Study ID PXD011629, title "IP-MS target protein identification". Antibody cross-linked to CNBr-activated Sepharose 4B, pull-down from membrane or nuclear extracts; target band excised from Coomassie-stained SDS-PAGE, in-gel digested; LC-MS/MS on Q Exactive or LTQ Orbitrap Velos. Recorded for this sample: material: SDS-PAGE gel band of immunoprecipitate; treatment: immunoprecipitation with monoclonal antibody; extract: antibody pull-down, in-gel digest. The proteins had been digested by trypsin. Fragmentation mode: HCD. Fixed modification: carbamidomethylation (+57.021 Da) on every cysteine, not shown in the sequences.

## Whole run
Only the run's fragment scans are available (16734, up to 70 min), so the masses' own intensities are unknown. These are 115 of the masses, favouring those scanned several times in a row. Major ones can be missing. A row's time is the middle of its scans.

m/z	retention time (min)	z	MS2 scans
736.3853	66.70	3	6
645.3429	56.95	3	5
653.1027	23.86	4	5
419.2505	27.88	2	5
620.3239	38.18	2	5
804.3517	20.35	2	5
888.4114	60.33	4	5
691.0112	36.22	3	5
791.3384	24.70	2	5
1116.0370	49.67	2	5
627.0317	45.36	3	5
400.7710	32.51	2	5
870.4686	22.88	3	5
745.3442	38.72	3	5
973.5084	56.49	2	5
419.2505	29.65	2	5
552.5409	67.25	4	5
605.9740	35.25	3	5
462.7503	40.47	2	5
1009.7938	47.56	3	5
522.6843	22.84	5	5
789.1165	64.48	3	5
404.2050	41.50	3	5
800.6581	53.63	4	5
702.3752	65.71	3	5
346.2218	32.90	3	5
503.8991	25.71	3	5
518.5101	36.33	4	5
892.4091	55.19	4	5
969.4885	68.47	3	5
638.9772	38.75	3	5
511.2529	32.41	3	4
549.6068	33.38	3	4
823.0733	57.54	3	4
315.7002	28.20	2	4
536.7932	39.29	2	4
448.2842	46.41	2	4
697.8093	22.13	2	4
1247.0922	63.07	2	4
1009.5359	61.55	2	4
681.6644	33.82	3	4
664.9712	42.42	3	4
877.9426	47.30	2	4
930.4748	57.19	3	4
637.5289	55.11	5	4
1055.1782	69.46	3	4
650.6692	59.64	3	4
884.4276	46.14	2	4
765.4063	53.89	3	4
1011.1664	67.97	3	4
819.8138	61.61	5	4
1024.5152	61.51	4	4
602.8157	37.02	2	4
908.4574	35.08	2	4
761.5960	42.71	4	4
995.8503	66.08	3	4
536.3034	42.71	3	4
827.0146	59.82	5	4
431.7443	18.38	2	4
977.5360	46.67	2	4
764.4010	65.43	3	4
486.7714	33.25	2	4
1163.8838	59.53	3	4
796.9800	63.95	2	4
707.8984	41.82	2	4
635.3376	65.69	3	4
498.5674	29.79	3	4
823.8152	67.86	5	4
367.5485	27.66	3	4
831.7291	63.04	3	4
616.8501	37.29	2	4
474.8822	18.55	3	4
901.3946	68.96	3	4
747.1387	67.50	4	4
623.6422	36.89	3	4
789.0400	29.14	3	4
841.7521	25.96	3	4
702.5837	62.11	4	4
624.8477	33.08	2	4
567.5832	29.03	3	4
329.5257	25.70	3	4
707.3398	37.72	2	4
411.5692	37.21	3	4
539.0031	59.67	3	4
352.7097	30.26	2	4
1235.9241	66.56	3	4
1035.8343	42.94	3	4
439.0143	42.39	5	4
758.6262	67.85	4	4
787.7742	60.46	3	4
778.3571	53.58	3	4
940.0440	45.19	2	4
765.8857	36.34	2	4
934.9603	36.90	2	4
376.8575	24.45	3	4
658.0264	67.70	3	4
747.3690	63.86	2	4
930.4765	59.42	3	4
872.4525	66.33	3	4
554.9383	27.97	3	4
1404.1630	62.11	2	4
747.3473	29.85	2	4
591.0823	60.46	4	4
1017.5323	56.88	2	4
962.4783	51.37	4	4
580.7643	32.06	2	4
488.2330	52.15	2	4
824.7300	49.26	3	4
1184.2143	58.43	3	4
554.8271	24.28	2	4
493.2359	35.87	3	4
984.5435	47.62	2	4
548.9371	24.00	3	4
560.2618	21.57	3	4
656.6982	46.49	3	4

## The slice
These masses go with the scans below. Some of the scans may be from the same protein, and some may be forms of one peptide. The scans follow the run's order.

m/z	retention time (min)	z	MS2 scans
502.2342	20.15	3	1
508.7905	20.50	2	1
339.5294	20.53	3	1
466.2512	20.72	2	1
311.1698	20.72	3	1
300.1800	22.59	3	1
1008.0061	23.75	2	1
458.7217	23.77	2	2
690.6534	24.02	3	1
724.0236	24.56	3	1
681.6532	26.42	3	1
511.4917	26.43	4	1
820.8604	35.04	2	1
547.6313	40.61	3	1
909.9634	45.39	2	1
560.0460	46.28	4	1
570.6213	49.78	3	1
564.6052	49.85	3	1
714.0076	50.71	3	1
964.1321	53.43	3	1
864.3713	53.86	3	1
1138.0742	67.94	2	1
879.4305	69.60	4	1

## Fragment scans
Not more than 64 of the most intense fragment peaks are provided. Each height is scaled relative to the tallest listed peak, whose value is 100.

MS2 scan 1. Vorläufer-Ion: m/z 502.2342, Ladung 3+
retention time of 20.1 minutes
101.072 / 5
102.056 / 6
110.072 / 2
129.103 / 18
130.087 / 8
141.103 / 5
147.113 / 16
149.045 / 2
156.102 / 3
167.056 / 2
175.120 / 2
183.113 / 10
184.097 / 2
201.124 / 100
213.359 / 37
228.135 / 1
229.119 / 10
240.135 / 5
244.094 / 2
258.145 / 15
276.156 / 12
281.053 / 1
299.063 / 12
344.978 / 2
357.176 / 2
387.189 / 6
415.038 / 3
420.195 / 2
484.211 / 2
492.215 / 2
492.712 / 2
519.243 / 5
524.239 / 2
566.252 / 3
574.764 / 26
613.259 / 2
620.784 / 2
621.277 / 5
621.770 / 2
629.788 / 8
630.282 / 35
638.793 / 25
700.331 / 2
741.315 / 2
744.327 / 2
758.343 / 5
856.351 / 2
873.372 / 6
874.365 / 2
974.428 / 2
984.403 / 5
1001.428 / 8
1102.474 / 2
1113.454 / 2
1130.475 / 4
Ions assigned: 147.113 (y1 +K), 276.156 (y2 +E), 519.243 (y4 +NE), 524.239 (y8(2+)), 574.764 (y9(2+) +T), 638.793 (y10(2+) +Q), 229.119 (b2 +DL), 357.176 (b3 +Q), 129.103 (y1-18), 130.087 (y1-17), 258.145 (y2-18), 387.189 (y3-18), 566.252 (y9-17(2+)), 629.788 (y10-18(2+)), 201.124 (a2), 244.094 (int NE), 101.072 (imm. Q), 102.056 (imm. E)
Best match: DLQTRDEQNEEK - 99%
Source protein: Myosin-10 (MYH10, P35580, Homo sapiens)

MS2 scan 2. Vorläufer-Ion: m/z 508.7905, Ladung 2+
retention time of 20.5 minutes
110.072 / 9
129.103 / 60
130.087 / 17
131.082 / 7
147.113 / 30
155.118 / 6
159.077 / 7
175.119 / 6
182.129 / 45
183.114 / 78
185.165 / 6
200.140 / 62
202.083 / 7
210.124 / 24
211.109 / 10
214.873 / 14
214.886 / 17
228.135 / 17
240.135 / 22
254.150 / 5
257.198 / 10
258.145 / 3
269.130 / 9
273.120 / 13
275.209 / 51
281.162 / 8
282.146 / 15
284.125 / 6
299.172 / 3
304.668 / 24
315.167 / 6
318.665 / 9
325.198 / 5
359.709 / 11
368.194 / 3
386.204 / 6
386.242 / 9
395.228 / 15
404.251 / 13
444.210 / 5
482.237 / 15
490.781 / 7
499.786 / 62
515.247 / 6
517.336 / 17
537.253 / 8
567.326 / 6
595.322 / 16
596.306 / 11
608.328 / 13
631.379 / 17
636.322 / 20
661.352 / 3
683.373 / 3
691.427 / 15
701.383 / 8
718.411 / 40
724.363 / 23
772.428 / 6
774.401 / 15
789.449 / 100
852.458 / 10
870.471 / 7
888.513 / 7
Ions assigned: 147.113 (y1 +K), 275.209 (y2 +K), 404.251 (y3 +E), 517.336 (y4 +L), 631.379 (y5 +N), 718.411 (y6 +S), 359.709 (y6(2+)), 789.449 (y7 +A), 395.228 (y7(2+)), 888.513 (y8 +V), 228.135 (b2 +QV), 299.172 (b3 +A), 386.204 (b4 +S), 870.471 (b8), 129.103 (y1-18), 130.087 (y1-17), 257.198 (y2-18), 386.242 (y3-18), 701.383 (y6-17), 772.428 (y7-17), 210.124 (b2-18), 211.109 (b2-17), 281.162 (b3-18), 282.146 (b3-17), 368.194 (b4-18), 482.237 (b5-18), 595.322 (b6-18), 596.306 (b6-17), 724.363 (b7-18), 852.458 (b8-18), 200.140 (a2), 499.786 (precursor-18(2+)), 131.082 (int AS-28), 159.077 (int AS), 202.083 (int SN), 240.135 (int EK-18), 258.145 (int EK), 273.120 (int ASN), 315.167 (int SNL), 444.210 (int SNLE)
Best match: QVASNLEKK - 99%
Source protein: Myosin-10 (MYH10, P35580, Homo sapiens)

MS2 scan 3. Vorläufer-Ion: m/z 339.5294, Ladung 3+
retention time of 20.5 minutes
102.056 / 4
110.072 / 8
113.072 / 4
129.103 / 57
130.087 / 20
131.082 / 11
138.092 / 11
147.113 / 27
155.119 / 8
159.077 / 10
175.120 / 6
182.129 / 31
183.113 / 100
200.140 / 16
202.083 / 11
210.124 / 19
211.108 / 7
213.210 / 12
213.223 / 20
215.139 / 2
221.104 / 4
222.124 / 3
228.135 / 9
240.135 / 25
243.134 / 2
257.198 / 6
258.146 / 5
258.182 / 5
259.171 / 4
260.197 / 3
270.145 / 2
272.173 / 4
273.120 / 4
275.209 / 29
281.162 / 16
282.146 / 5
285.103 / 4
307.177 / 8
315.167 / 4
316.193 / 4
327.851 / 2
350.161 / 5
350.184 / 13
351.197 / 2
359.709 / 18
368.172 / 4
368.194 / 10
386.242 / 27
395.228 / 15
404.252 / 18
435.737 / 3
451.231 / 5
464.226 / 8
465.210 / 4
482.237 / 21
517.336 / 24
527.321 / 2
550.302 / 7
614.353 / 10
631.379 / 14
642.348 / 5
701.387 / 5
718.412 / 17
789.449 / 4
The same neutral mass as scan 2, at another charge and at about the same time. The peaks in common include scan 2's y2, y3, y4, y5, y6, y6(2+), y7 and y7(2+).
Ions assigned: 147.113 (y1 +K), 275.209 (y2 +K), 404.252 (y3 +E), 517.336 (y4 +L), 259.171 (y4(2+)), 631.379 (y5 +N), 316.193 (y5(2+)), 718.412 (y6 +S), 359.709 (y6(2+)), 789.449 (y7 +A), 395.228 (y7(2+)), 228.135 (b2 +QV), 435.737 (b8(2+)), 129.103 (y1-18), 130.087 (y1-17), 257.198 (y2-18), 258.182 (y2-17), 386.242 (y3-18), 614.353 (y5-17), 701.387 (y6-17), 351.197 (y6-17(2+)), 210.124 (b2-18), 211.108 (b2-17), 281.162 (b3-18), 282.146 (b3-17), 368.194 (b4-18), 482.237 (b5-18), 200.140 (a2), 131.082 (int AS-28), 159.077 (int AS), 202.083 (int SN), 215.139 (int LE-28), 240.135 (int EK-18), 243.134 (int LE), 258.146 (int EK), 273.120 (int ASN), 315.167 (int SNL), 102.056 (imm. E)
Best match: QVASNLEKK - 99%
Source protein: Myosin-10 (MYH10, P35580, Homo sapiens)

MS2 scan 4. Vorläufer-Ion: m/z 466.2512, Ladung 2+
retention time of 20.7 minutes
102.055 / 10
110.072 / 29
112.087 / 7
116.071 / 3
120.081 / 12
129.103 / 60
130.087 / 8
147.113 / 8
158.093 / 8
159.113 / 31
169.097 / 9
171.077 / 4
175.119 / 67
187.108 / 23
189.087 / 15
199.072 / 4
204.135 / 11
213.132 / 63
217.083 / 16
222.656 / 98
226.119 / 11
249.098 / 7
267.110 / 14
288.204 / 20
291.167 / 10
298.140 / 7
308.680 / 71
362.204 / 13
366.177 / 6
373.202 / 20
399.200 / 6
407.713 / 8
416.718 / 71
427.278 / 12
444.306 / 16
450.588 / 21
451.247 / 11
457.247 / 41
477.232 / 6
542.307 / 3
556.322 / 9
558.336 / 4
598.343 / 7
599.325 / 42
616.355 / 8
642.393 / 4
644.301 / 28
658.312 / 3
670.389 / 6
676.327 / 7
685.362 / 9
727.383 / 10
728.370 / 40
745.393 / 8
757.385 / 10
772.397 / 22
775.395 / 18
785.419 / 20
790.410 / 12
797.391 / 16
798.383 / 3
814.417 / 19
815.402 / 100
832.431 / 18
Ions assigned: 175.119 (y1 +R), 288.204 (y2 +L), 444.306 (y3 +R), 616.355 (y5 +GD), 308.680 (y5(2+)), 745.393 (y6 +E), 373.202 (y6(2+)), 832.431 (y7 +S), 416.718 (y7(2+)), 187.108 (b2 +VS), 644.301 (b6), 757.385 (b7 +L), 158.093 (y1-17), 427.278 (y3-17), 542.307 (y4-17), 598.343 (y5-18), 599.325 (y5-17), 727.383 (y6-18), 728.370 (y6-17), 814.417 (y7-18), 815.402 (y7-17), 407.713 (y7-18(2+)), 169.097 (b2-18), 298.140 (b3-18), 159.113 (a2), 457.247 (precursor-18(2+)), 189.087 (int SE-28), 199.072 (int SE-18), 217.083 (int SE), 102.055 (imm. E), 112.087 (imm. R-17)
Best match: VSEGDRLR - 99%
Source protein: Myosin-10 (MYH10, P35580, Homo sapiens)

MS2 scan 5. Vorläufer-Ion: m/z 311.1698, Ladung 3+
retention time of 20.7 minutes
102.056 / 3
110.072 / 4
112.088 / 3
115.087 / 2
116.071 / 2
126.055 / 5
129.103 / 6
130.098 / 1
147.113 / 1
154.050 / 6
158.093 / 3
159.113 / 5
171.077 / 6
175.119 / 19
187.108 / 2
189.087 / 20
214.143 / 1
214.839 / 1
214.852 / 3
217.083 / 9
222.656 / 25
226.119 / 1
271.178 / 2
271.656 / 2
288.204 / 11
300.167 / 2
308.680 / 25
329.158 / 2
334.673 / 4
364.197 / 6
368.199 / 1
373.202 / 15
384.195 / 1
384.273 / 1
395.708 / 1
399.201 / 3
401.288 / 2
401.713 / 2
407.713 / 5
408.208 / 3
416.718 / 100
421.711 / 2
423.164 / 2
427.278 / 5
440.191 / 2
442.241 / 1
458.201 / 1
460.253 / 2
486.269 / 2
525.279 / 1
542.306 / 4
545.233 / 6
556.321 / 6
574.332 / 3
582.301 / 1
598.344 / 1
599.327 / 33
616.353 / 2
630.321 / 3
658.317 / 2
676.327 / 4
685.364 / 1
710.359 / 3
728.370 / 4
Same neutral mass as scan 4, at another charge and at about the same time. Shared peaks include scan 4's b2, y1, y2, y5, y5(2+), y6(2+) and y7(2+).
Ions assigned: 175.119 (y1 +R), 288.204 (y2 +L), 222.656 (y3(2+) +R), 616.353 (y5 +GD), 308.680 (y5(2+)), 373.202 (y6(2+) +E), 416.718 (y7(2+) +S), 187.108 (b2 +VS), 158.093 (y1-17), 271.178 (y2-17), 427.278 (y3-17), 214.143 (y3-17(2+)), 542.306 (y4-17), 271.656 (y4-17(2+)), 598.344 (y5-18), 599.327 (y5-17), 300.167 (y5-17(2+)), 728.370 (y6-17), 364.197 (y6-18(2+)), 407.713 (y7-18(2+)), 408.208 (y7-17(2+)), 159.113 (a2), 189.087 (int SE-28), 217.083 (int SE), 329.158 (int GDR), 442.241 (int GDRL), 458.201 (int EGDR), 102.056 (imm. E), 112.088 (imm. R-17)
Best match: VSEGDRLR - 99%
Source protein: Myosin-10 (MYH10, P35580, Homo sapiens)

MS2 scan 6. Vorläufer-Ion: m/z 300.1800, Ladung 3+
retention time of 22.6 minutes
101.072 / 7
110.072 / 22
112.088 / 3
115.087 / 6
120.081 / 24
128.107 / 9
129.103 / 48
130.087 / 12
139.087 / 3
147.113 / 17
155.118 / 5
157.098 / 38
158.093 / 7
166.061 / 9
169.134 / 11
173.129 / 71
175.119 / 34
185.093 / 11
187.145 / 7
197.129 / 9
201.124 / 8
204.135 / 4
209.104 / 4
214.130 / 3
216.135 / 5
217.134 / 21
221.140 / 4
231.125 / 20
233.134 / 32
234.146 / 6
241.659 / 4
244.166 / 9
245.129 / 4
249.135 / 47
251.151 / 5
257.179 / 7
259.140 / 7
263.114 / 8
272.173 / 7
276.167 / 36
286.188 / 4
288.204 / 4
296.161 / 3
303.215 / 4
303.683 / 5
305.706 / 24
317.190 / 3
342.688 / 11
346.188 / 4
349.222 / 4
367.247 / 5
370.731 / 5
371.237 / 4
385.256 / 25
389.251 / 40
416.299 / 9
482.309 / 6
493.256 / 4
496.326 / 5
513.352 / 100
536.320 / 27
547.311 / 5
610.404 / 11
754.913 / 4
Ions assigned: 175.119 (y1 +R), 276.167 (y2 +T), 389.251 (y3 +L), 536.320 (y4 +F), 317.190 (y5(2+) +P), 158.093 (y1-17), 259.140 (y2-17), 371.237 (y3-18), 249.135 (b2-17), 346.188 (b3-17), 493.256 (b4-17), 110.072 (imm. H), 112.088 (imm. R-17), 120.081 (imm. F)
Best match: KHPFLTR - 99%
Source protein: Glucose-induced degradation protein 4 homolog (GID4, Q8IVV7, Homo sapiens)

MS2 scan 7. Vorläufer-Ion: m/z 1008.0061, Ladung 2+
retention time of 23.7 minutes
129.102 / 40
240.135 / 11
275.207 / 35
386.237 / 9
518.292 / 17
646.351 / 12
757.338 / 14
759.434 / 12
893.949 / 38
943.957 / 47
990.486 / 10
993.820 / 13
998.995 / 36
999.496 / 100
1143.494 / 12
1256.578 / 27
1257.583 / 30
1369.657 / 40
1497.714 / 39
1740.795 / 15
Ions assigned: 275.207 (y2 +KK), 518.292 (y4 +NE), 646.351 (y5 +Q), 759.434 (y6 +L), 893.949 (y14(2+)), 1143.494 (b9), 1256.578 (b10 +I), 1369.657 (b11 +L), 1497.714 (b12 +Q), 1740.795 (b14 +NE), 129.102 (y1-18), 386.237 (y3-18), 998.995 (precursor-18(2+)), 999.496 (precursor-17(2+)), 1257.583 (b10 M+1)
Best match: VEEEEERNQILQNEKK - 90%
Source protein: Myosin-10 (MYH10, P35580, Homo sapiens)

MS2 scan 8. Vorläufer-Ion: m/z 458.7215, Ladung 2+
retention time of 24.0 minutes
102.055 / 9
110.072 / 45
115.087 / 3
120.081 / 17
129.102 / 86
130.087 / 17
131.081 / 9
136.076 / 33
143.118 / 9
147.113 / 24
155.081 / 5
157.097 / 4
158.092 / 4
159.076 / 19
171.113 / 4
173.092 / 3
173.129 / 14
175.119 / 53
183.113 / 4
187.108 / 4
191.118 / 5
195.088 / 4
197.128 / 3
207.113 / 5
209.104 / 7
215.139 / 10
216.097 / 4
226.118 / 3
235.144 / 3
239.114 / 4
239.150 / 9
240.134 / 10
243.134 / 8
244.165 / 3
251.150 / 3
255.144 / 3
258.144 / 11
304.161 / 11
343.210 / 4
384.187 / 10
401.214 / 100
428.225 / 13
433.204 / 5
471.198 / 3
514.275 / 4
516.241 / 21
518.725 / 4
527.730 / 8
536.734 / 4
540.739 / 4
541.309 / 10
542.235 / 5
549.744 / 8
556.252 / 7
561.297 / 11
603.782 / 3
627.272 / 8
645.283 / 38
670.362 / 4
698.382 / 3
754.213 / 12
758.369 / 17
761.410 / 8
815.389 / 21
Ions assigned: 175.119 (y1 +R), 304.161 (y2 +E), 401.214 (y3 +P), 516.241 (y4 +D), 645.283 (y5 +E), 758.369 (y6 +L), 815.389 (y7 +G), 159.076 (b2 +TG), 158.092 (y1-17), 384.187 (y3-17), 627.272 (y5-18), 131.081 (a2), 244.165 (a3), 102.055 (imm. E)
Best match: TGLEDPER - 99%
Source protein: Myosin-10 (MYH10, P35580, Homo sapiens)

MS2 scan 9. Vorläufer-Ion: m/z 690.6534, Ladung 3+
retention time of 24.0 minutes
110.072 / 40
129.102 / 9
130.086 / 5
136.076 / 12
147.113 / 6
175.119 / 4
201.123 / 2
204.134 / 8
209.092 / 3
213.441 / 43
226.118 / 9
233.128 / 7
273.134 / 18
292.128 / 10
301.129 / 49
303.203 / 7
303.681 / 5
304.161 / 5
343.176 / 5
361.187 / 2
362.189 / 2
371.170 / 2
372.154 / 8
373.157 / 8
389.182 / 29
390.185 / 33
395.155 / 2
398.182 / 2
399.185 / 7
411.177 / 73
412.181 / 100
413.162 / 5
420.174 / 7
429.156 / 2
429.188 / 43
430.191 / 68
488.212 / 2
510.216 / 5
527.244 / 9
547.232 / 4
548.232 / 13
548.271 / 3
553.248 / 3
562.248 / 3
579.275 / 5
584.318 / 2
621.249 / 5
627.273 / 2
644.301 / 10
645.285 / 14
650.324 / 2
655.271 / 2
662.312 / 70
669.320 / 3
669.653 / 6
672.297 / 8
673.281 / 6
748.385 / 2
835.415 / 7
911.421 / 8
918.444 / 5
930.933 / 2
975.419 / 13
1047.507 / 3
Ions assigned: 147.113 (y1 +K), 204.134 (y2 +G), 303.203 (y3 +V), 748.385 (y7), 835.415 (y8 +S), 548.271 (y10(2+) +LM(ox)), 584.318 (b5), 975.419 (b8 +M(ox)ED), 488.212 (b8(2+)), 129.102 (y1-18), 130.086 (y1-17), 911.421 (b8-64), 669.320 (precursor-64(3+)), 669.653 (precursor-64(3+) M+1)
Best match: QLRADM(ox)EDLM(ox)SSKDDVGK - 90%
Source protein: Myosin-10 (MYH10, P35580, Homo sapiens)

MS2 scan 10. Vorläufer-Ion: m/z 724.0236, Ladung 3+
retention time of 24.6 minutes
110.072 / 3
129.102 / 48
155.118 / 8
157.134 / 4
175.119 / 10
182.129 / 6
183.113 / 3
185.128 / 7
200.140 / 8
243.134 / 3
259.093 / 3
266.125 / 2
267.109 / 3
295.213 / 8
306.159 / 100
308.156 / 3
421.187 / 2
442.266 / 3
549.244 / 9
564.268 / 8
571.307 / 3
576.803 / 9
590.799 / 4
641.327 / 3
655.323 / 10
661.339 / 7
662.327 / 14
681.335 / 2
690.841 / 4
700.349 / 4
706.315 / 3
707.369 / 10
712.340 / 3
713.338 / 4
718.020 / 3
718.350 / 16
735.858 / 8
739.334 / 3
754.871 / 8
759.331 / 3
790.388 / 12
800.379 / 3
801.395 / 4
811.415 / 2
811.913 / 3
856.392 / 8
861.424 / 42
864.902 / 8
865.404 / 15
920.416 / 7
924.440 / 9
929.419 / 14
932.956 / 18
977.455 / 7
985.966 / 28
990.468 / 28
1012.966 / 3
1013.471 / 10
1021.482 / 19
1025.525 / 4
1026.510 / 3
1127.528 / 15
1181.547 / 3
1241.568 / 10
Ions assigned: 175.119 (y1 +R), 306.159 (y2 +M), 421.187 (y3 +D), 549.244 (y4 +Q), 662.327 (y5 +I), 790.388 (y6 +Q), 861.424 (y7 +A), 990.468 (y8 +E), 1127.528 (y9 +H), 564.268 (y9(2+)), 1241.568 (y10 +N), 735.858 (y12(2+) +TK), 800.379 (y13(2+) +E), 864.902 (y14(2+) +E), 929.419 (y15(2+) +E), 985.966 (y16(2+) +L), 1021.482 (y17(2+) +A), 200.140 (b2 +KA), 442.266 (b4 +LE), 571.307 (b5 +E), 700.349 (b6 +E), 801.395 (b7 +T), 590.799 (b10(2+) +KNH), 655.323 (b11(2+) +E), 690.841 (b12(2+) +A), 754.871 (b13(2+) +Q), 811.415 (b14(2+) +I), 932.956 (b16(2+) +QD), 856.392 (y14-17(2+)), 920.416 (y15-18(2+)), 977.455 (y16-17(2+)), 1012.966 (y17-17(2+)), 182.129 (b2-18), 183.113 (b2-17), 295.213 (b3-18), 1025.525 (b9-18), 1026.510 (b9-17), 924.440 (b16-17(2+)), 718.020 (precursor-18(3+)), 718.350 (precursor-17(3+)), 157.134 (int AL-28), 185.128 (int AL), 243.134 (int LE), 259.093 (int EE), 267.109 (int HE), 110.072 (imm. H), 811.913 (b14(2+) M+1), 865.404 (y14(2+) M+1)
Best match: KALEEETKNHEAQIQDMR - 99%
Source protein: Myosin-10 (MYH10, P35580, Homo sapiens)

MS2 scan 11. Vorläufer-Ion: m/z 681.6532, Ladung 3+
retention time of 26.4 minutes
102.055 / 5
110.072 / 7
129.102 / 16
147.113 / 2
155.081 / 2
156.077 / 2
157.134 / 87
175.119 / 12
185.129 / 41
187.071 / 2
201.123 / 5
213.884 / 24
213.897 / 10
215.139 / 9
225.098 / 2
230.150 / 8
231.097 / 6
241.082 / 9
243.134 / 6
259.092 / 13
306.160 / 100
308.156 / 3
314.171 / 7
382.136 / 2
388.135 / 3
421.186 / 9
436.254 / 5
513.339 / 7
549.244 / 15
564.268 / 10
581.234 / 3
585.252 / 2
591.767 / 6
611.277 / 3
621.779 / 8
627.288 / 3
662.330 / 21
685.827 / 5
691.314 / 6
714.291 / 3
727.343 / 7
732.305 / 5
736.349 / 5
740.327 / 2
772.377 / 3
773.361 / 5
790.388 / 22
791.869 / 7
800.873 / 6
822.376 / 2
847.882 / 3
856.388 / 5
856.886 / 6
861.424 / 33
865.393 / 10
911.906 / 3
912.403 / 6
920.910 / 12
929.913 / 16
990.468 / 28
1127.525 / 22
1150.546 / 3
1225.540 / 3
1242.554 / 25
Compared with scan 10, the neutral mass is about 127.11 Da lighter. Shared peaks include scan 10's y3, y4, y5, y6, y7, y8, y9 and y9(2+). Shifted by that mass, divided by the ion's charge: that scan's b11(2+) to 591.767 (b10(2+) here), b12(2+) to 627.288 (b11(2+) here), b13(2+) to 691.314 (b12(2+) here).
Ions assigned: 175.119 (y1 +R), 306.160 (y2 +M), 421.186 (y3 +D), 549.244 (y4 +Q), 662.330 (y5 +I), 790.388 (y6 +Q), 861.424 (y7 +A), 990.468 (y8 +E), 1127.525 (y9 +H), 564.268 (y9(2+)), 1242.554 (y10 +N(deam)), 621.779 (y10(2+)), 685.827 (y11(2+) +K), 736.349 (y12(2+) +T), 800.873 (y13(2+) +E), 865.393 (y14(2+) +E), 929.913 (y15(2+) +E), 185.129 (b2 +AL), 314.171 (b3 +E), 591.767 (b10(2+)), 627.288 (b11(2+) +A), 691.314 (b12(2+) +Q), 772.377 (y6-18), 773.361 (y6-17), 727.343 (y12-18(2+)), 791.869 (y13-18(2+)), 856.388 (y14-18(2+)), 856.886 (y14-17(2+)), 920.910 (y15-18(2+)), 157.134 (a2), 215.139 (int LE-28), 230.150 (int TK), 231.097 (int ET), 241.082 (int EE-18), 243.134 (int LE), 259.092 (int EE), 382.136 (int N(deam)HE), 388.135 (int EEE), 102.055 (imm. E), 110.072 (imm. H)
Best match: ALEEETKN(deam)HEAQIQDMR - 99%
Source protein: Myosin-10 (MYH10, P35580, Homo sapiens)

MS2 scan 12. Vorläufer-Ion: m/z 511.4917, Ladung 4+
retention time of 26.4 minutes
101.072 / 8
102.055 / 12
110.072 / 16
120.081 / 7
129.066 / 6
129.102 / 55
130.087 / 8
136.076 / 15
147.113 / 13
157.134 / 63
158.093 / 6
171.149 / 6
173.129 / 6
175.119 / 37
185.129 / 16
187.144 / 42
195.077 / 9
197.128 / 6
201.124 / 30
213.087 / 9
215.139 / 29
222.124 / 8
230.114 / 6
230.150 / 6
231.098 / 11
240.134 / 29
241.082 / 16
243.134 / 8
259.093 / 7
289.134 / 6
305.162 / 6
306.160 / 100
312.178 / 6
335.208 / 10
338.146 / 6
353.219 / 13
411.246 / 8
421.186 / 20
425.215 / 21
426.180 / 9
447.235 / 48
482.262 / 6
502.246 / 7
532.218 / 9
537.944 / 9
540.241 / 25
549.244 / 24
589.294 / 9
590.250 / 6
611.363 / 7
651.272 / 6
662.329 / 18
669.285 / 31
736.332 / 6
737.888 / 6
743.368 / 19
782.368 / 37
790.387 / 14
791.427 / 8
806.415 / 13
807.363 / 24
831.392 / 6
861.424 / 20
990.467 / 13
The same neutral mass as scan 11, in a different charge state and at about the same time. Recurring here: that scan's y1, y2, y3, y4, y5, y6, y7 and y8.
Ions assigned: 175.119 (y1 +R), 306.160 (y2 +M), 421.186 (y3 +D), 549.244 (y4 +Q), 662.329 (y5 +I), 790.387 (y6 +Q), 861.424 (y7 +A), 990.467 (y8 +E), 185.129 (b2 +AL), 158.093 (y1-17), 289.134 (y2-17), 532.218 (y4-17), 157.134 (a2), 338.146 (int HEA), 101.072 (imm. Q), 102.055 (imm. E), 110.072 (imm. H)
Best match: ALEEETKN(deam)HEAQIQDMR - 85%
Source protein: Myosin-10 (MYH10, P35580, Homo sapiens)

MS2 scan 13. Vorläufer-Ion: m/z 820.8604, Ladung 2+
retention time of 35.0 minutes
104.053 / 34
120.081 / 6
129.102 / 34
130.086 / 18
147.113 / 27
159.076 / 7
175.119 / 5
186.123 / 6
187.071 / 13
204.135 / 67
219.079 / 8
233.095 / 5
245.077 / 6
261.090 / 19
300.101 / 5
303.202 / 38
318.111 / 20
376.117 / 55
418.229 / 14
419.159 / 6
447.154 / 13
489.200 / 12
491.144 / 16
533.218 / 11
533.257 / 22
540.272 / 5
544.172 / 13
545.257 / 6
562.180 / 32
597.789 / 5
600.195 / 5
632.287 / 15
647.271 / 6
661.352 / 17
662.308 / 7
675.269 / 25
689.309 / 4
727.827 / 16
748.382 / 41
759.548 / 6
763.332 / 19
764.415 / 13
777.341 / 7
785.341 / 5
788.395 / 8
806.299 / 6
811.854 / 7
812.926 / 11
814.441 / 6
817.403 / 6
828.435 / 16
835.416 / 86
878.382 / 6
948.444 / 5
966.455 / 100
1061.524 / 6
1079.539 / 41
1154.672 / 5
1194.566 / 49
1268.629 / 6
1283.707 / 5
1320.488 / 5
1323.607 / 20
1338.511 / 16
Against scan 9, this peptide measures about 429.23 Da lighter. Shared peaks include that scan's y1, y2, y3, y7 and y8.
Ions assigned: 147.113 (y1 +K), 204.135 (y2 +G), 303.202 (y3 +V), 418.229 (y4 +D), 533.257 (y5 +D), 661.352 (y6 +K), 748.382 (y7 +S), 835.416 (y8 +S), 966.455 (y9 +M), 1079.539 (y10 +L), 540.272 (y10(2+)), 1194.566 (y11 +D), 597.789 (y11(2+)), 1323.607 (y12 +E), 662.308 (y12(2+)), 727.827 (y13(2+) +M), 785.341 (y14(2+) +D), 187.071 (b2 +AD), 318.111 (b3 +M), 447.154 (b4 +E), 562.180 (b5 +D), 675.269 (b6 +L), 806.299 (b7 +M), 1338.511 (b12), 129.102 (y1-18), 130.086 (y1-17), 186.123 (y2-18), 817.403 (y8-18), 948.444 (y9-18), 1061.524 (y10-18), 300.101 (b3-18), 544.172 (b5-18), 159.076 (a2), 419.159 (a4), 647.271 (a6), 811.854 (precursor-18(2+)), 219.079 (int MS), 233.095 (int ME-28), 245.077 (int ED), 261.090 (int ME), 376.117 (int DME), 489.200 (int MEDL), 491.144 (int DMED), 104.053 (imm. M)
Best match: ADMEDLMSSKDDVGK - 99%
Source protein: Myosin-10 (MYH10, P35580, Homo sapiens)
Probable co-eluting peptide: NPFEAIRPGSAQQVK/2 at m/z 821.44, with 814.441 (y8), 828.435 (b7), 1268.629 (b12), 1283.707 (y12)

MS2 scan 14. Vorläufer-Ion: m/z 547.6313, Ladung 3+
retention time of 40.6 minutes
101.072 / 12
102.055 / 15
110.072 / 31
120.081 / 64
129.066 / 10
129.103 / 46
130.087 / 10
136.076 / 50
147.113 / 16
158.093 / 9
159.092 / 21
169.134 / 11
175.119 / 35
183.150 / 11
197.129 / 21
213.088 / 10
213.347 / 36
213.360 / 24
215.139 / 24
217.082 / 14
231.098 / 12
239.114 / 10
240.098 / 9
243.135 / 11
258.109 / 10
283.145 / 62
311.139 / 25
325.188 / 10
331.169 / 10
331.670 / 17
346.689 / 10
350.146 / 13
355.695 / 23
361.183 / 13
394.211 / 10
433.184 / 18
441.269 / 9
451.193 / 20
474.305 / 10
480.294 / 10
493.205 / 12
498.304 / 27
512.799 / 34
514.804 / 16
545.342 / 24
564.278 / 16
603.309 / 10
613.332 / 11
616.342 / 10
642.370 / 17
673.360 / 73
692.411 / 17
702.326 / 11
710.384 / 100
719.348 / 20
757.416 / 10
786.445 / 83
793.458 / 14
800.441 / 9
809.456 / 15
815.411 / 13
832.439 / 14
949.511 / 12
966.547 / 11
Ions assigned: 147.113 (y1 +K), 498.304 (y4 +HTI), 613.332 (y5 +D), 710.384 (y6 +P), 355.695 (y6(2+)), 809.456 (y7 +V), 158.093 (b2(2+) +WK), 719.348 (b5 +EQF), 832.439 (b6 +L), 129.103 (y1-18), 130.087 (y1-17), 480.294 (y4-18), 346.689 (y6-18(2+)), 702.326 (b5-17), 815.411 (b6-17), 350.146 (int PDH), 451.193 (int PDHT), 564.278 (int PDHTI), 101.072 (imm. Q), 102.055 (imm. E), 110.072 (imm. H), 120.081 (imm. F), 159.092 (imm. W)
Best match: WKEQFLVPDHTIK - 99%
Source protein: Glucose-induced degradation protein 4 homolog (GID4, Q8IVV7, Homo sapiens)

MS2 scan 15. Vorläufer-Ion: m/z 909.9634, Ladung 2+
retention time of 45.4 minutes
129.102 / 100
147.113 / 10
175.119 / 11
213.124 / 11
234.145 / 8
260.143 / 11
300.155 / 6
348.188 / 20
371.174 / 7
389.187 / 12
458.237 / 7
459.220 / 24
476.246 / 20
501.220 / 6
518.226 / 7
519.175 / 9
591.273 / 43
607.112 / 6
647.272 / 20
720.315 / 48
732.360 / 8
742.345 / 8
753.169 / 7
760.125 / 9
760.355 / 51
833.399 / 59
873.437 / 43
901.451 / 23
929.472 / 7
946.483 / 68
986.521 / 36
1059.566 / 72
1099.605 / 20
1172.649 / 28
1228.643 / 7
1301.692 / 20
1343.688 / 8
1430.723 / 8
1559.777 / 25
Ions assigned: 147.113 (y1 +K), 234.145 (y2 +S), 348.188 (y3 +N), 476.246 (y4 +Q), 591.273 (y5 +D), 720.315 (y6 +E), 833.399 (y7 +L), 946.483 (y8 +L), 1059.566 (y9 +L), 1172.649 (y10 +I), 1301.692 (y11 +E), 1430.723 (y12 +E), 1559.777 (y13 +E), 260.143 (b2 +KM), 389.187 (b3 +E), 518.226 (b4 +E), 647.272 (b5 +E), 760.355 (b6 +I), 873.437 (b7 +L), 986.521 (b8 +L), 1099.605 (b9 +L), 1228.643 (b10 +E), 1343.688 (b11 +D), 129.102 (y1-18), 458.237 (y4-18), 459.220 (y4-17), 371.174 (b3-18), 742.345 (b6-18), 732.360 (a6), 901.451 (precursor-17(2+)), 501.220 (int EEEI), 519.175 (int MEEE)
Best match: KMEEEILLLEDQNSK - 99%
Source protein: Myosin-10 (MYH10, P35580, Homo sapiens)

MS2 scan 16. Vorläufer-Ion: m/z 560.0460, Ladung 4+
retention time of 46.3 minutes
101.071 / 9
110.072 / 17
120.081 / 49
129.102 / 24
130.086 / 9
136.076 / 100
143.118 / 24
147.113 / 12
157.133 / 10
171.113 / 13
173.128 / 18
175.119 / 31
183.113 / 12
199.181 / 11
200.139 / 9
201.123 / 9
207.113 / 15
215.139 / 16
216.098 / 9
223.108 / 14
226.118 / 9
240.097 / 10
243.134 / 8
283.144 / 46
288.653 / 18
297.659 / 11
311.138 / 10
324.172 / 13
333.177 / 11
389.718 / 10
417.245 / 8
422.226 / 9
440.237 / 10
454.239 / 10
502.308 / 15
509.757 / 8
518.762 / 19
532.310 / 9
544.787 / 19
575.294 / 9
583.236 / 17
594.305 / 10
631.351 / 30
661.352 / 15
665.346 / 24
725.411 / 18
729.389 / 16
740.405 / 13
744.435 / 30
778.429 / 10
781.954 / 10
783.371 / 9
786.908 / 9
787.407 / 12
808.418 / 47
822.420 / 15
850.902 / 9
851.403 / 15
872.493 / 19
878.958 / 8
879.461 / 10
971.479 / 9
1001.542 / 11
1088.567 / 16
Ions assigned: 175.119 (y1 +R), 502.308 (y4 +QAK), 631.351 (y5 +E), 744.435 (y6 +L), 872.493 (y7 +Q), 1001.542 (y8 +E), 1088.567 (y9 +S), 544.787 (y9(2+)), 786.908 (y13(2+)), 422.226 (b3 +QRH), 594.305 (b5 +AT), 297.659 (b5(2+)), 665.346 (b6 +A), 333.177 (b6(2+)), 778.429 (b7 +L), 389.718 (b7(2+)), 454.239 (b8(2+) +E), 518.762 (b9(2+) +E), 288.653 (b5-18(2+)), 324.172 (b6-18(2+)), 509.757 (b9-18(2+)), 101.071 (a1), 110.072 (imm. H), 787.407 (y13(2+) M+1)
Best match: QRHATALEELSEQLEQAKR - 99%
Source protein: Myosin-10 (MYH10, P35580, Homo sapiens)

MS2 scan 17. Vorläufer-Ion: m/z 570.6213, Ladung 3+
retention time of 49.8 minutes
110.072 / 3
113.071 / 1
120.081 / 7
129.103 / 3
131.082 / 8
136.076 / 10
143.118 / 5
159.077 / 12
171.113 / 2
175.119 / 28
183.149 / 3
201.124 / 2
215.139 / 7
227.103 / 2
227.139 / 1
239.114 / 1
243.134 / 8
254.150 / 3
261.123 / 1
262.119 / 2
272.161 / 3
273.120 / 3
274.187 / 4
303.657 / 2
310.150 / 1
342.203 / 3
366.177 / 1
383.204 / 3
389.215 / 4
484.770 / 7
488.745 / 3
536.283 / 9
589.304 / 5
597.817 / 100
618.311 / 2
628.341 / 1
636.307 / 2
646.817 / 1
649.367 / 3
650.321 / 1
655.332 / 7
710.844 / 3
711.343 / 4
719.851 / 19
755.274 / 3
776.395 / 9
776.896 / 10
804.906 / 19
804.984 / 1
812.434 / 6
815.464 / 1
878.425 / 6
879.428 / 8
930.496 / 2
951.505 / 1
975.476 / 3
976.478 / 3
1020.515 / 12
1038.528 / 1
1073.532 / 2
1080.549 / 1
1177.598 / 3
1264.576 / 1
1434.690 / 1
Ions assigned: 175.119 (y1 +R), 389.215 (y3 +VD), 536.283 (y4 +F), 649.367 (y5 +L), 812.434 (y6 +Y), 484.770 (y7(2+) +R), 597.817 (y9(2+) +PE), 655.332 (y10(2+) +D), 719.851 (y11(2+) +E), 776.395 (y12(2+) +L), 804.906 (y13(2+) +G), 159.077 (b2 +TG), 272.161 (b3 +L), 273.120 (y2-17), 951.505 (y7-17), 1080.549 (y8-17), 1177.598 (y9-17), 589.304 (y9-17(2+)), 646.817 (y10-17(2+)), 710.844 (y11-18(2+)), 711.343 (y11-17(2+)), 254.150 (b3-18), 131.082 (a2), 143.118 (int GL-28), 171.113 (int GL), 227.103 (int PE), 383.204 (int PER), 120.081 (imm. F), 136.076 (imm. Y), 776.896 (y12(2+) M+1)
Best match: TGLEDPERYLFVDR - 99%
Source protein: Myosin-10 (MYH10, P35580, Homo sapiens)
Probable co-eluting peptide: IEVMYPPPYLDNEK/3 at m/z 569.95, with 243.134 (b2), 342.203 (b3), 618.311 (y5), 636.307 (b5), 878.425 (y7), 975.476 (y8)

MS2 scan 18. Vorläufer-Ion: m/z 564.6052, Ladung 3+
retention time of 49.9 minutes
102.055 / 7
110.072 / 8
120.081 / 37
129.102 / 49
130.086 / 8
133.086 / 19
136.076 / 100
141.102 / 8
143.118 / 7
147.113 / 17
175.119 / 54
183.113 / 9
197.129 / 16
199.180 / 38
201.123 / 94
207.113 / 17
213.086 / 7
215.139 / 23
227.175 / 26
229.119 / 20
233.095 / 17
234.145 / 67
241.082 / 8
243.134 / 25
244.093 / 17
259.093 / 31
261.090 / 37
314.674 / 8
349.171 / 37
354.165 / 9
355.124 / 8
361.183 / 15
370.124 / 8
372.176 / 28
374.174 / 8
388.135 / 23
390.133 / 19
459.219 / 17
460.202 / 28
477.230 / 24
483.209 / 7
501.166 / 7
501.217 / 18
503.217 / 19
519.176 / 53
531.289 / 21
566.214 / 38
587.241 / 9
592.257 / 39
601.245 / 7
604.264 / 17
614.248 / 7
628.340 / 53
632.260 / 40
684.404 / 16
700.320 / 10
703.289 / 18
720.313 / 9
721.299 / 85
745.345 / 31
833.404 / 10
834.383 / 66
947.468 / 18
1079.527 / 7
Ions assigned: 147.113 (y1 +K), 234.145 (y2 +S), 349.171 (y3 +N(deam)), 477.230 (y4 +Q), 592.257 (y5 +D), 721.299 (y6 +E), 834.383 (y7 +L), 947.468 (y8 +L), 261.090 (b2 +ME), 390.133 (b3 +E), 519.176 (b4 +E), 632.260 (b5 +I), 745.345 (b6 +L), 129.102 (y1-18), 130.086 (y1-17), 459.219 (y4-18), 460.202 (y4-17), 703.289 (y6-18), 501.166 (b4-18), 614.248 (b5-18), 233.095 (a2), 604.264 (a5), 354.165 (int EEI-18), 370.124 (int EEE-18), 372.176 (int EEI), 388.135 (int EEE), 501.217 (int EEEI), 102.055 (imm. E)
Best match: MEEEILLLEDQN(deam)SK - 99%
Source protein: Myosin-10 (MYH10, P35580, Homo sapiens)

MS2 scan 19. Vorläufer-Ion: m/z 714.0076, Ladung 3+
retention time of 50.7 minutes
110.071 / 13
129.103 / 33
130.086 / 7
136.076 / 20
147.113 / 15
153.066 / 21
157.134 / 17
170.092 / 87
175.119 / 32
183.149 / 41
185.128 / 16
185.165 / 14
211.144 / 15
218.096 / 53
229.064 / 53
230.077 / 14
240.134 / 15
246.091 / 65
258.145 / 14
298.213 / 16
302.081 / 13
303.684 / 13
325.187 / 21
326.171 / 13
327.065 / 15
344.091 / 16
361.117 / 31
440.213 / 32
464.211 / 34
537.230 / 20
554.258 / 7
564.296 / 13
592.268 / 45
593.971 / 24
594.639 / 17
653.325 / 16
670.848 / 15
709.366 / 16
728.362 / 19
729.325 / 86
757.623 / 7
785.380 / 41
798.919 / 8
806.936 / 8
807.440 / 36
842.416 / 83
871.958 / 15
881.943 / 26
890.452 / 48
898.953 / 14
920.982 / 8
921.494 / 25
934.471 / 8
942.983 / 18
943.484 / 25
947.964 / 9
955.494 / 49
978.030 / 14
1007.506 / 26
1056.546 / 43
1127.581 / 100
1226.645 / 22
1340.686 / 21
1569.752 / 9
Ions assigned: 175.119 (y1 +R), 464.211 (y4 +SSD), 592.268 (y5 +Q), 729.325 (y6 +H), 842.416 (y7 +L), 955.494 (y8 +L), 1056.546 (y9 +T), 1127.581 (y10 +A), 564.296 (y10(2+)), 1226.645 (y11 +V), 1340.686 (y12 +N), 670.848 (y12(2+)), 728.362 (y13(2+) +D), 1569.752 (y14 +N), 785.380 (y14(2+)), 890.452 (y16(2+) +PL), 593.971 (y16(3+)), 947.964 (y17(2+) +D), 246.091 (b2 +NM), 361.117 (b3 +D), 881.943 (y16-17(2+)), 229.064 (b2-17), 344.091 (b3-17), 218.096 (a2), 183.149 (int PL-28), 211.144 (int PL), 230.077 (int ND), 325.187 (int PLN), 326.171 (int DPL), 440.213 (int DPLN), 554.258 (int PLNDN), 653.325 (int PLNDNV), 110.071 (imm. H)
Best match: NMDPLNDNVATLLHQSSDR - 99%
Source protein: Myosin-10 (MYH10, P35580, Homo sapiens)

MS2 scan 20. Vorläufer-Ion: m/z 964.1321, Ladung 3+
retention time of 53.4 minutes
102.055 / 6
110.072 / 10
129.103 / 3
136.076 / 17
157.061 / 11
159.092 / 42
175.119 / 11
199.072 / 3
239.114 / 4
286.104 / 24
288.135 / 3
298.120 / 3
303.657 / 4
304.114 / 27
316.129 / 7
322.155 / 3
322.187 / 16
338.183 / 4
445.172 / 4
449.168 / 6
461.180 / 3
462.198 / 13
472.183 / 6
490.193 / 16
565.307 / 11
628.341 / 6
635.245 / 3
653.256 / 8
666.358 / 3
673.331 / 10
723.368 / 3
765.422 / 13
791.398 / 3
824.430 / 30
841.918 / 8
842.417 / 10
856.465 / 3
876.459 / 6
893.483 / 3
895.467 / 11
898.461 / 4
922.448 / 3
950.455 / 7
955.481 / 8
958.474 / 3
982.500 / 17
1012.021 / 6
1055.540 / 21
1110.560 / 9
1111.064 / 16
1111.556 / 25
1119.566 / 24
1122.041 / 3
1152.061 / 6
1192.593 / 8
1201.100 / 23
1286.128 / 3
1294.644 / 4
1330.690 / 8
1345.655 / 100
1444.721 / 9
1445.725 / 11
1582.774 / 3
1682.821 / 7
Ions assigned: 175.119 (y1 +R), 322.187 (y2 +F), 824.430 (y6), 895.467 (y7 +A), 982.500 (y8 +S), 1119.566 (y9 +H), 1345.655 (y11 +PE), 673.331 (y11(2+)), 1444.721 (y12 +V), 791.398 (y13(2+) +H), 1682.821 (y14 +T), 841.918 (y14(2+)), 898.461 (y15(2+) +L), 955.481 (y16(2+) +N), 1012.021 (y17(2+) +L), 1055.540 (y18(2+) +S), 1201.100 (y20(2+) +YQ), 304.114 (b3 +SSE), 490.193 (b4 +W), 653.256 (b5 +Y), 1110.560 (y19-18(2+)), 1111.064 (y19-17(2+)), 1192.593 (y20-17(2+)), 157.061 (b2-18), 286.104 (b3-18), 472.183 (b4-18), 635.245 (b5-18), 462.198 (a4), 239.114 (int TH), 288.135 (int EW-28), 298.120 (int EW-18), 316.129 (int EW), 338.183 (int THV), 102.055 (imm. E), 110.072 (imm. H), 136.076 (imm. Y), 159.092 (imm. W), 842.417 (y14(2+) M+1), 1111.556 (y19-17(2+) M+1), 1445.725 (y12 M+1)
Best match: SSEWYQSLNLTHVPEHSAPIYEFR - 99%
Source protein: Glucose-induced degradation protein 4 homolog (GID4, Q8IVV7, Homo sapiens)

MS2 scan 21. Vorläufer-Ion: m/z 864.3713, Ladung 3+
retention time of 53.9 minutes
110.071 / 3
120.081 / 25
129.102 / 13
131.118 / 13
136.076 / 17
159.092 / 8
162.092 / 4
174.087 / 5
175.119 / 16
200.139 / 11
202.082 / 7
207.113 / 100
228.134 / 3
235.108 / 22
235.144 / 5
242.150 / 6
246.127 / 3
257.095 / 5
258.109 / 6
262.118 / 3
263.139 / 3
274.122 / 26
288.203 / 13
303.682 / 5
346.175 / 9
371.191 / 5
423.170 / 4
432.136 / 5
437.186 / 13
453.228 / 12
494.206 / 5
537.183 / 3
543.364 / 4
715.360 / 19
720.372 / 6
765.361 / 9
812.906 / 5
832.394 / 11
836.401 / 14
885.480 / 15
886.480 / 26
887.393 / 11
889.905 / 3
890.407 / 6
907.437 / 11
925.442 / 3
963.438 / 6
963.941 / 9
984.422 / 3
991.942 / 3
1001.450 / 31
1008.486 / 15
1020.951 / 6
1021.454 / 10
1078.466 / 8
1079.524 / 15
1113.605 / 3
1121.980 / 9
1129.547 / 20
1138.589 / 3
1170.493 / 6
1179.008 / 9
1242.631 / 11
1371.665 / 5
Ions assigned: 175.119 (y1 +R), 453.228 (y3 +FM), 715.360 (y5 +YV), 1001.450 (y8 +NGD), 1129.547 (y9 +K), 1242.631 (y10 +L), 1371.665 (y11 +E), 832.394 (y13(2+) +YE), 889.905 (y14(2+) +D), 963.438 (y15(2+) +F), 1020.951 (y16(2+) +D), 1078.466 (y17(2+) +D), 1121.980 (y18(2+) +S), 1179.008 (y19(2+) +N), 235.108 (b2 +SF), 984.422 (y8-17), 1170.493 (y19-17(2+)), 207.113 (a2), 174.087 (int NS-28), 202.082 (int NS), 235.144 (int YV-28), 262.118 (int FN), 263.139 (int YV), 432.136 (int NSDD), 537.183 (int DYEE), 120.081 (imm. F), 136.076 (imm. Y), 890.407 (y14(2+) M+1), 963.941 (y15(2+) M+1), 1021.454 (y16(2+) M+1)
Best match: SFNSDDFDYEELKNGDYVFMR - 99%
Source protein: Glucose-induced degradation protein 4 homolog (GID4, Q8IVV7, Homo sapiens)

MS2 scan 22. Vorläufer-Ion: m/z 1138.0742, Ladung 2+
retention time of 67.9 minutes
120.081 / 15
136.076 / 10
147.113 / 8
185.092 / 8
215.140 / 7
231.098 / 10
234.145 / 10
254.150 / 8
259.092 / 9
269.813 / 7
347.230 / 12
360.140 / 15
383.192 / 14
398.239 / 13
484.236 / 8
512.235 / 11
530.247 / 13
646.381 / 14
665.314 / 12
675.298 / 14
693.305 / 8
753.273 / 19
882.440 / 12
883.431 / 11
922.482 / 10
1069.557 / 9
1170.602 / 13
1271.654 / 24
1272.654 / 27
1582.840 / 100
Ions assigned: 147.113 (y1 +K), 234.145 (y2 +S), 347.230 (y3 +I), 646.381 (y6 +GEI), 922.482 (y8 +FE), 1069.557 (y9 +F), 1170.602 (y10 +T), 1271.654 (y11 +T), 1582.840 (y14 +PTL), 530.247 (b5), 693.305 (b6 +Y), 254.150 (b3-18), 383.192 (b4-18), 512.235 (b5-18), 675.298 (b6-18), 665.314 (a6), 215.140 (int LT), 231.098 (int TE), 259.092 (int EE), 360.140 (int TEE), 120.081 (imm. F), 136.076 (imm. Y), 1272.654 (y11 M+1)
Best match: GLTEEYPTLTTFFEGEIISK - 99%
Source protein: Glucose-induced degradation protein 4 homolog (GID4, Q8IVV7, Homo sapiens)

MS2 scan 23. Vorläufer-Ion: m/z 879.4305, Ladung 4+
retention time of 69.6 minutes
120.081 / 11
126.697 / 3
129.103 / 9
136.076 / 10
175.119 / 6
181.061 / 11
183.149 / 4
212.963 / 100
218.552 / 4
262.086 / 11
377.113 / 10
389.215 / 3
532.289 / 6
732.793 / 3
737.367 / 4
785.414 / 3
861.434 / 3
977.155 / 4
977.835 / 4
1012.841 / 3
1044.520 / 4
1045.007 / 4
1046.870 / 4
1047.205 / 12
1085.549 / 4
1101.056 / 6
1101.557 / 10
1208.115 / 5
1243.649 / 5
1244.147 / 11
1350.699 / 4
Ions assigned: 175.119 (y1 +R), 389.215 (y3 +VD), 1044.520 (y17(2+)), 1101.056 (y18(2+) +L), 1208.115 (y20(2+) +TL), 1243.649 (y21(2+) +A), 1046.870 (y27(3+)), 262.086 (b2 +NM(ox)), 377.113 (b3 +D), 120.081 (imm. F), 1047.205 (y27(3+) M+1), 1101.557 (y18(2+) M+1), 1244.147 (y21(2+) M+1)
Best match: NM(ox)DPLNDNVATLLHQSSDRFVAELWKDVDR - 90%
Source protein: Myosin-10 (MYH10, P35580, Homo sapiens)

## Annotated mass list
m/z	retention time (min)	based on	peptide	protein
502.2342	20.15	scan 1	DLQTRDEQNEEK	MYH10
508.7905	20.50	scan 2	QVASNLEKK	MYH10
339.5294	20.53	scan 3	QVASNLEKK	MYH10
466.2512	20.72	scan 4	VSEGDRLR	MYH10
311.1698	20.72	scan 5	VSEGDRLR	MYH10
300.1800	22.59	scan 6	KHPFLTR	GID4
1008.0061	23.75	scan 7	VEEEEERNQILQNEKK	MYH10
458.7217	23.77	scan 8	TGLEDPER	MYH10
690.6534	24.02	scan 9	QLRADM(ox)EDLM(ox)SSKDDVGK	MYH10
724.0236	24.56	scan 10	KALEEETKNHEAQIQDMR	MYH10
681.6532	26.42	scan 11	ALEEETKN(deam)HEAQIQDMR	MYH10
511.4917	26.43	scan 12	ALEEETKN(deam)HEAQIQDMR	MYH10
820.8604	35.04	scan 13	ADMEDLMSSKDDVGK	MYH10
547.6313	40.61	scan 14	WKEQFLVPDHTIK	GID4
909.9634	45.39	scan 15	KMEEEILLLEDQNSK	MYH10
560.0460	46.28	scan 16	QRHATALEELSEQLEQAKR	MYH10
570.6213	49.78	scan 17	TGLEDPERYLFVDR	MYH10
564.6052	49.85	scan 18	MEEEILLLEDQN(deam)SK	MYH10
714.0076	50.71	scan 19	NMDPLNDNVATLLHQSSDR	MYH10
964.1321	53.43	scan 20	SSEWYQSLNLTHVPEHSAPIYEFR	GID4
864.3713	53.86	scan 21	SFNSDDFDYEELKNGDYVFMR	GID4
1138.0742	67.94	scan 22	GLTEEYPTLTTFFEGEIISK	GID4
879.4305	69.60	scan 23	NM(ox)DPLNDNVATLLHQSSDRFVAELWKDVDR	MYH10

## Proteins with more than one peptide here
- Scans 1, 2, 3, 4, 5, 7, 8, 9, 10, 11, 12, 13, 15, 16, 17, 18, 19 and 23: 15 peptides of Myosin-10 (MYH10, P35580, Homo sapiens). These scans cover residues 5-18, 595-624, 931-946, 982-996, 1181-1217, 1268-1275, 1441-1449, 1508-1525 and 1579-1590 of its 1976 residues.
- Scans 6, 14, 20, 21 and 22: 5 peptides of Glucose-induced degradation protein 4 homolog (GID4, Q8IVV7, Homo sapiens). These scans cover residues 163-189, 214-247 and 277-300 of its 300 residues.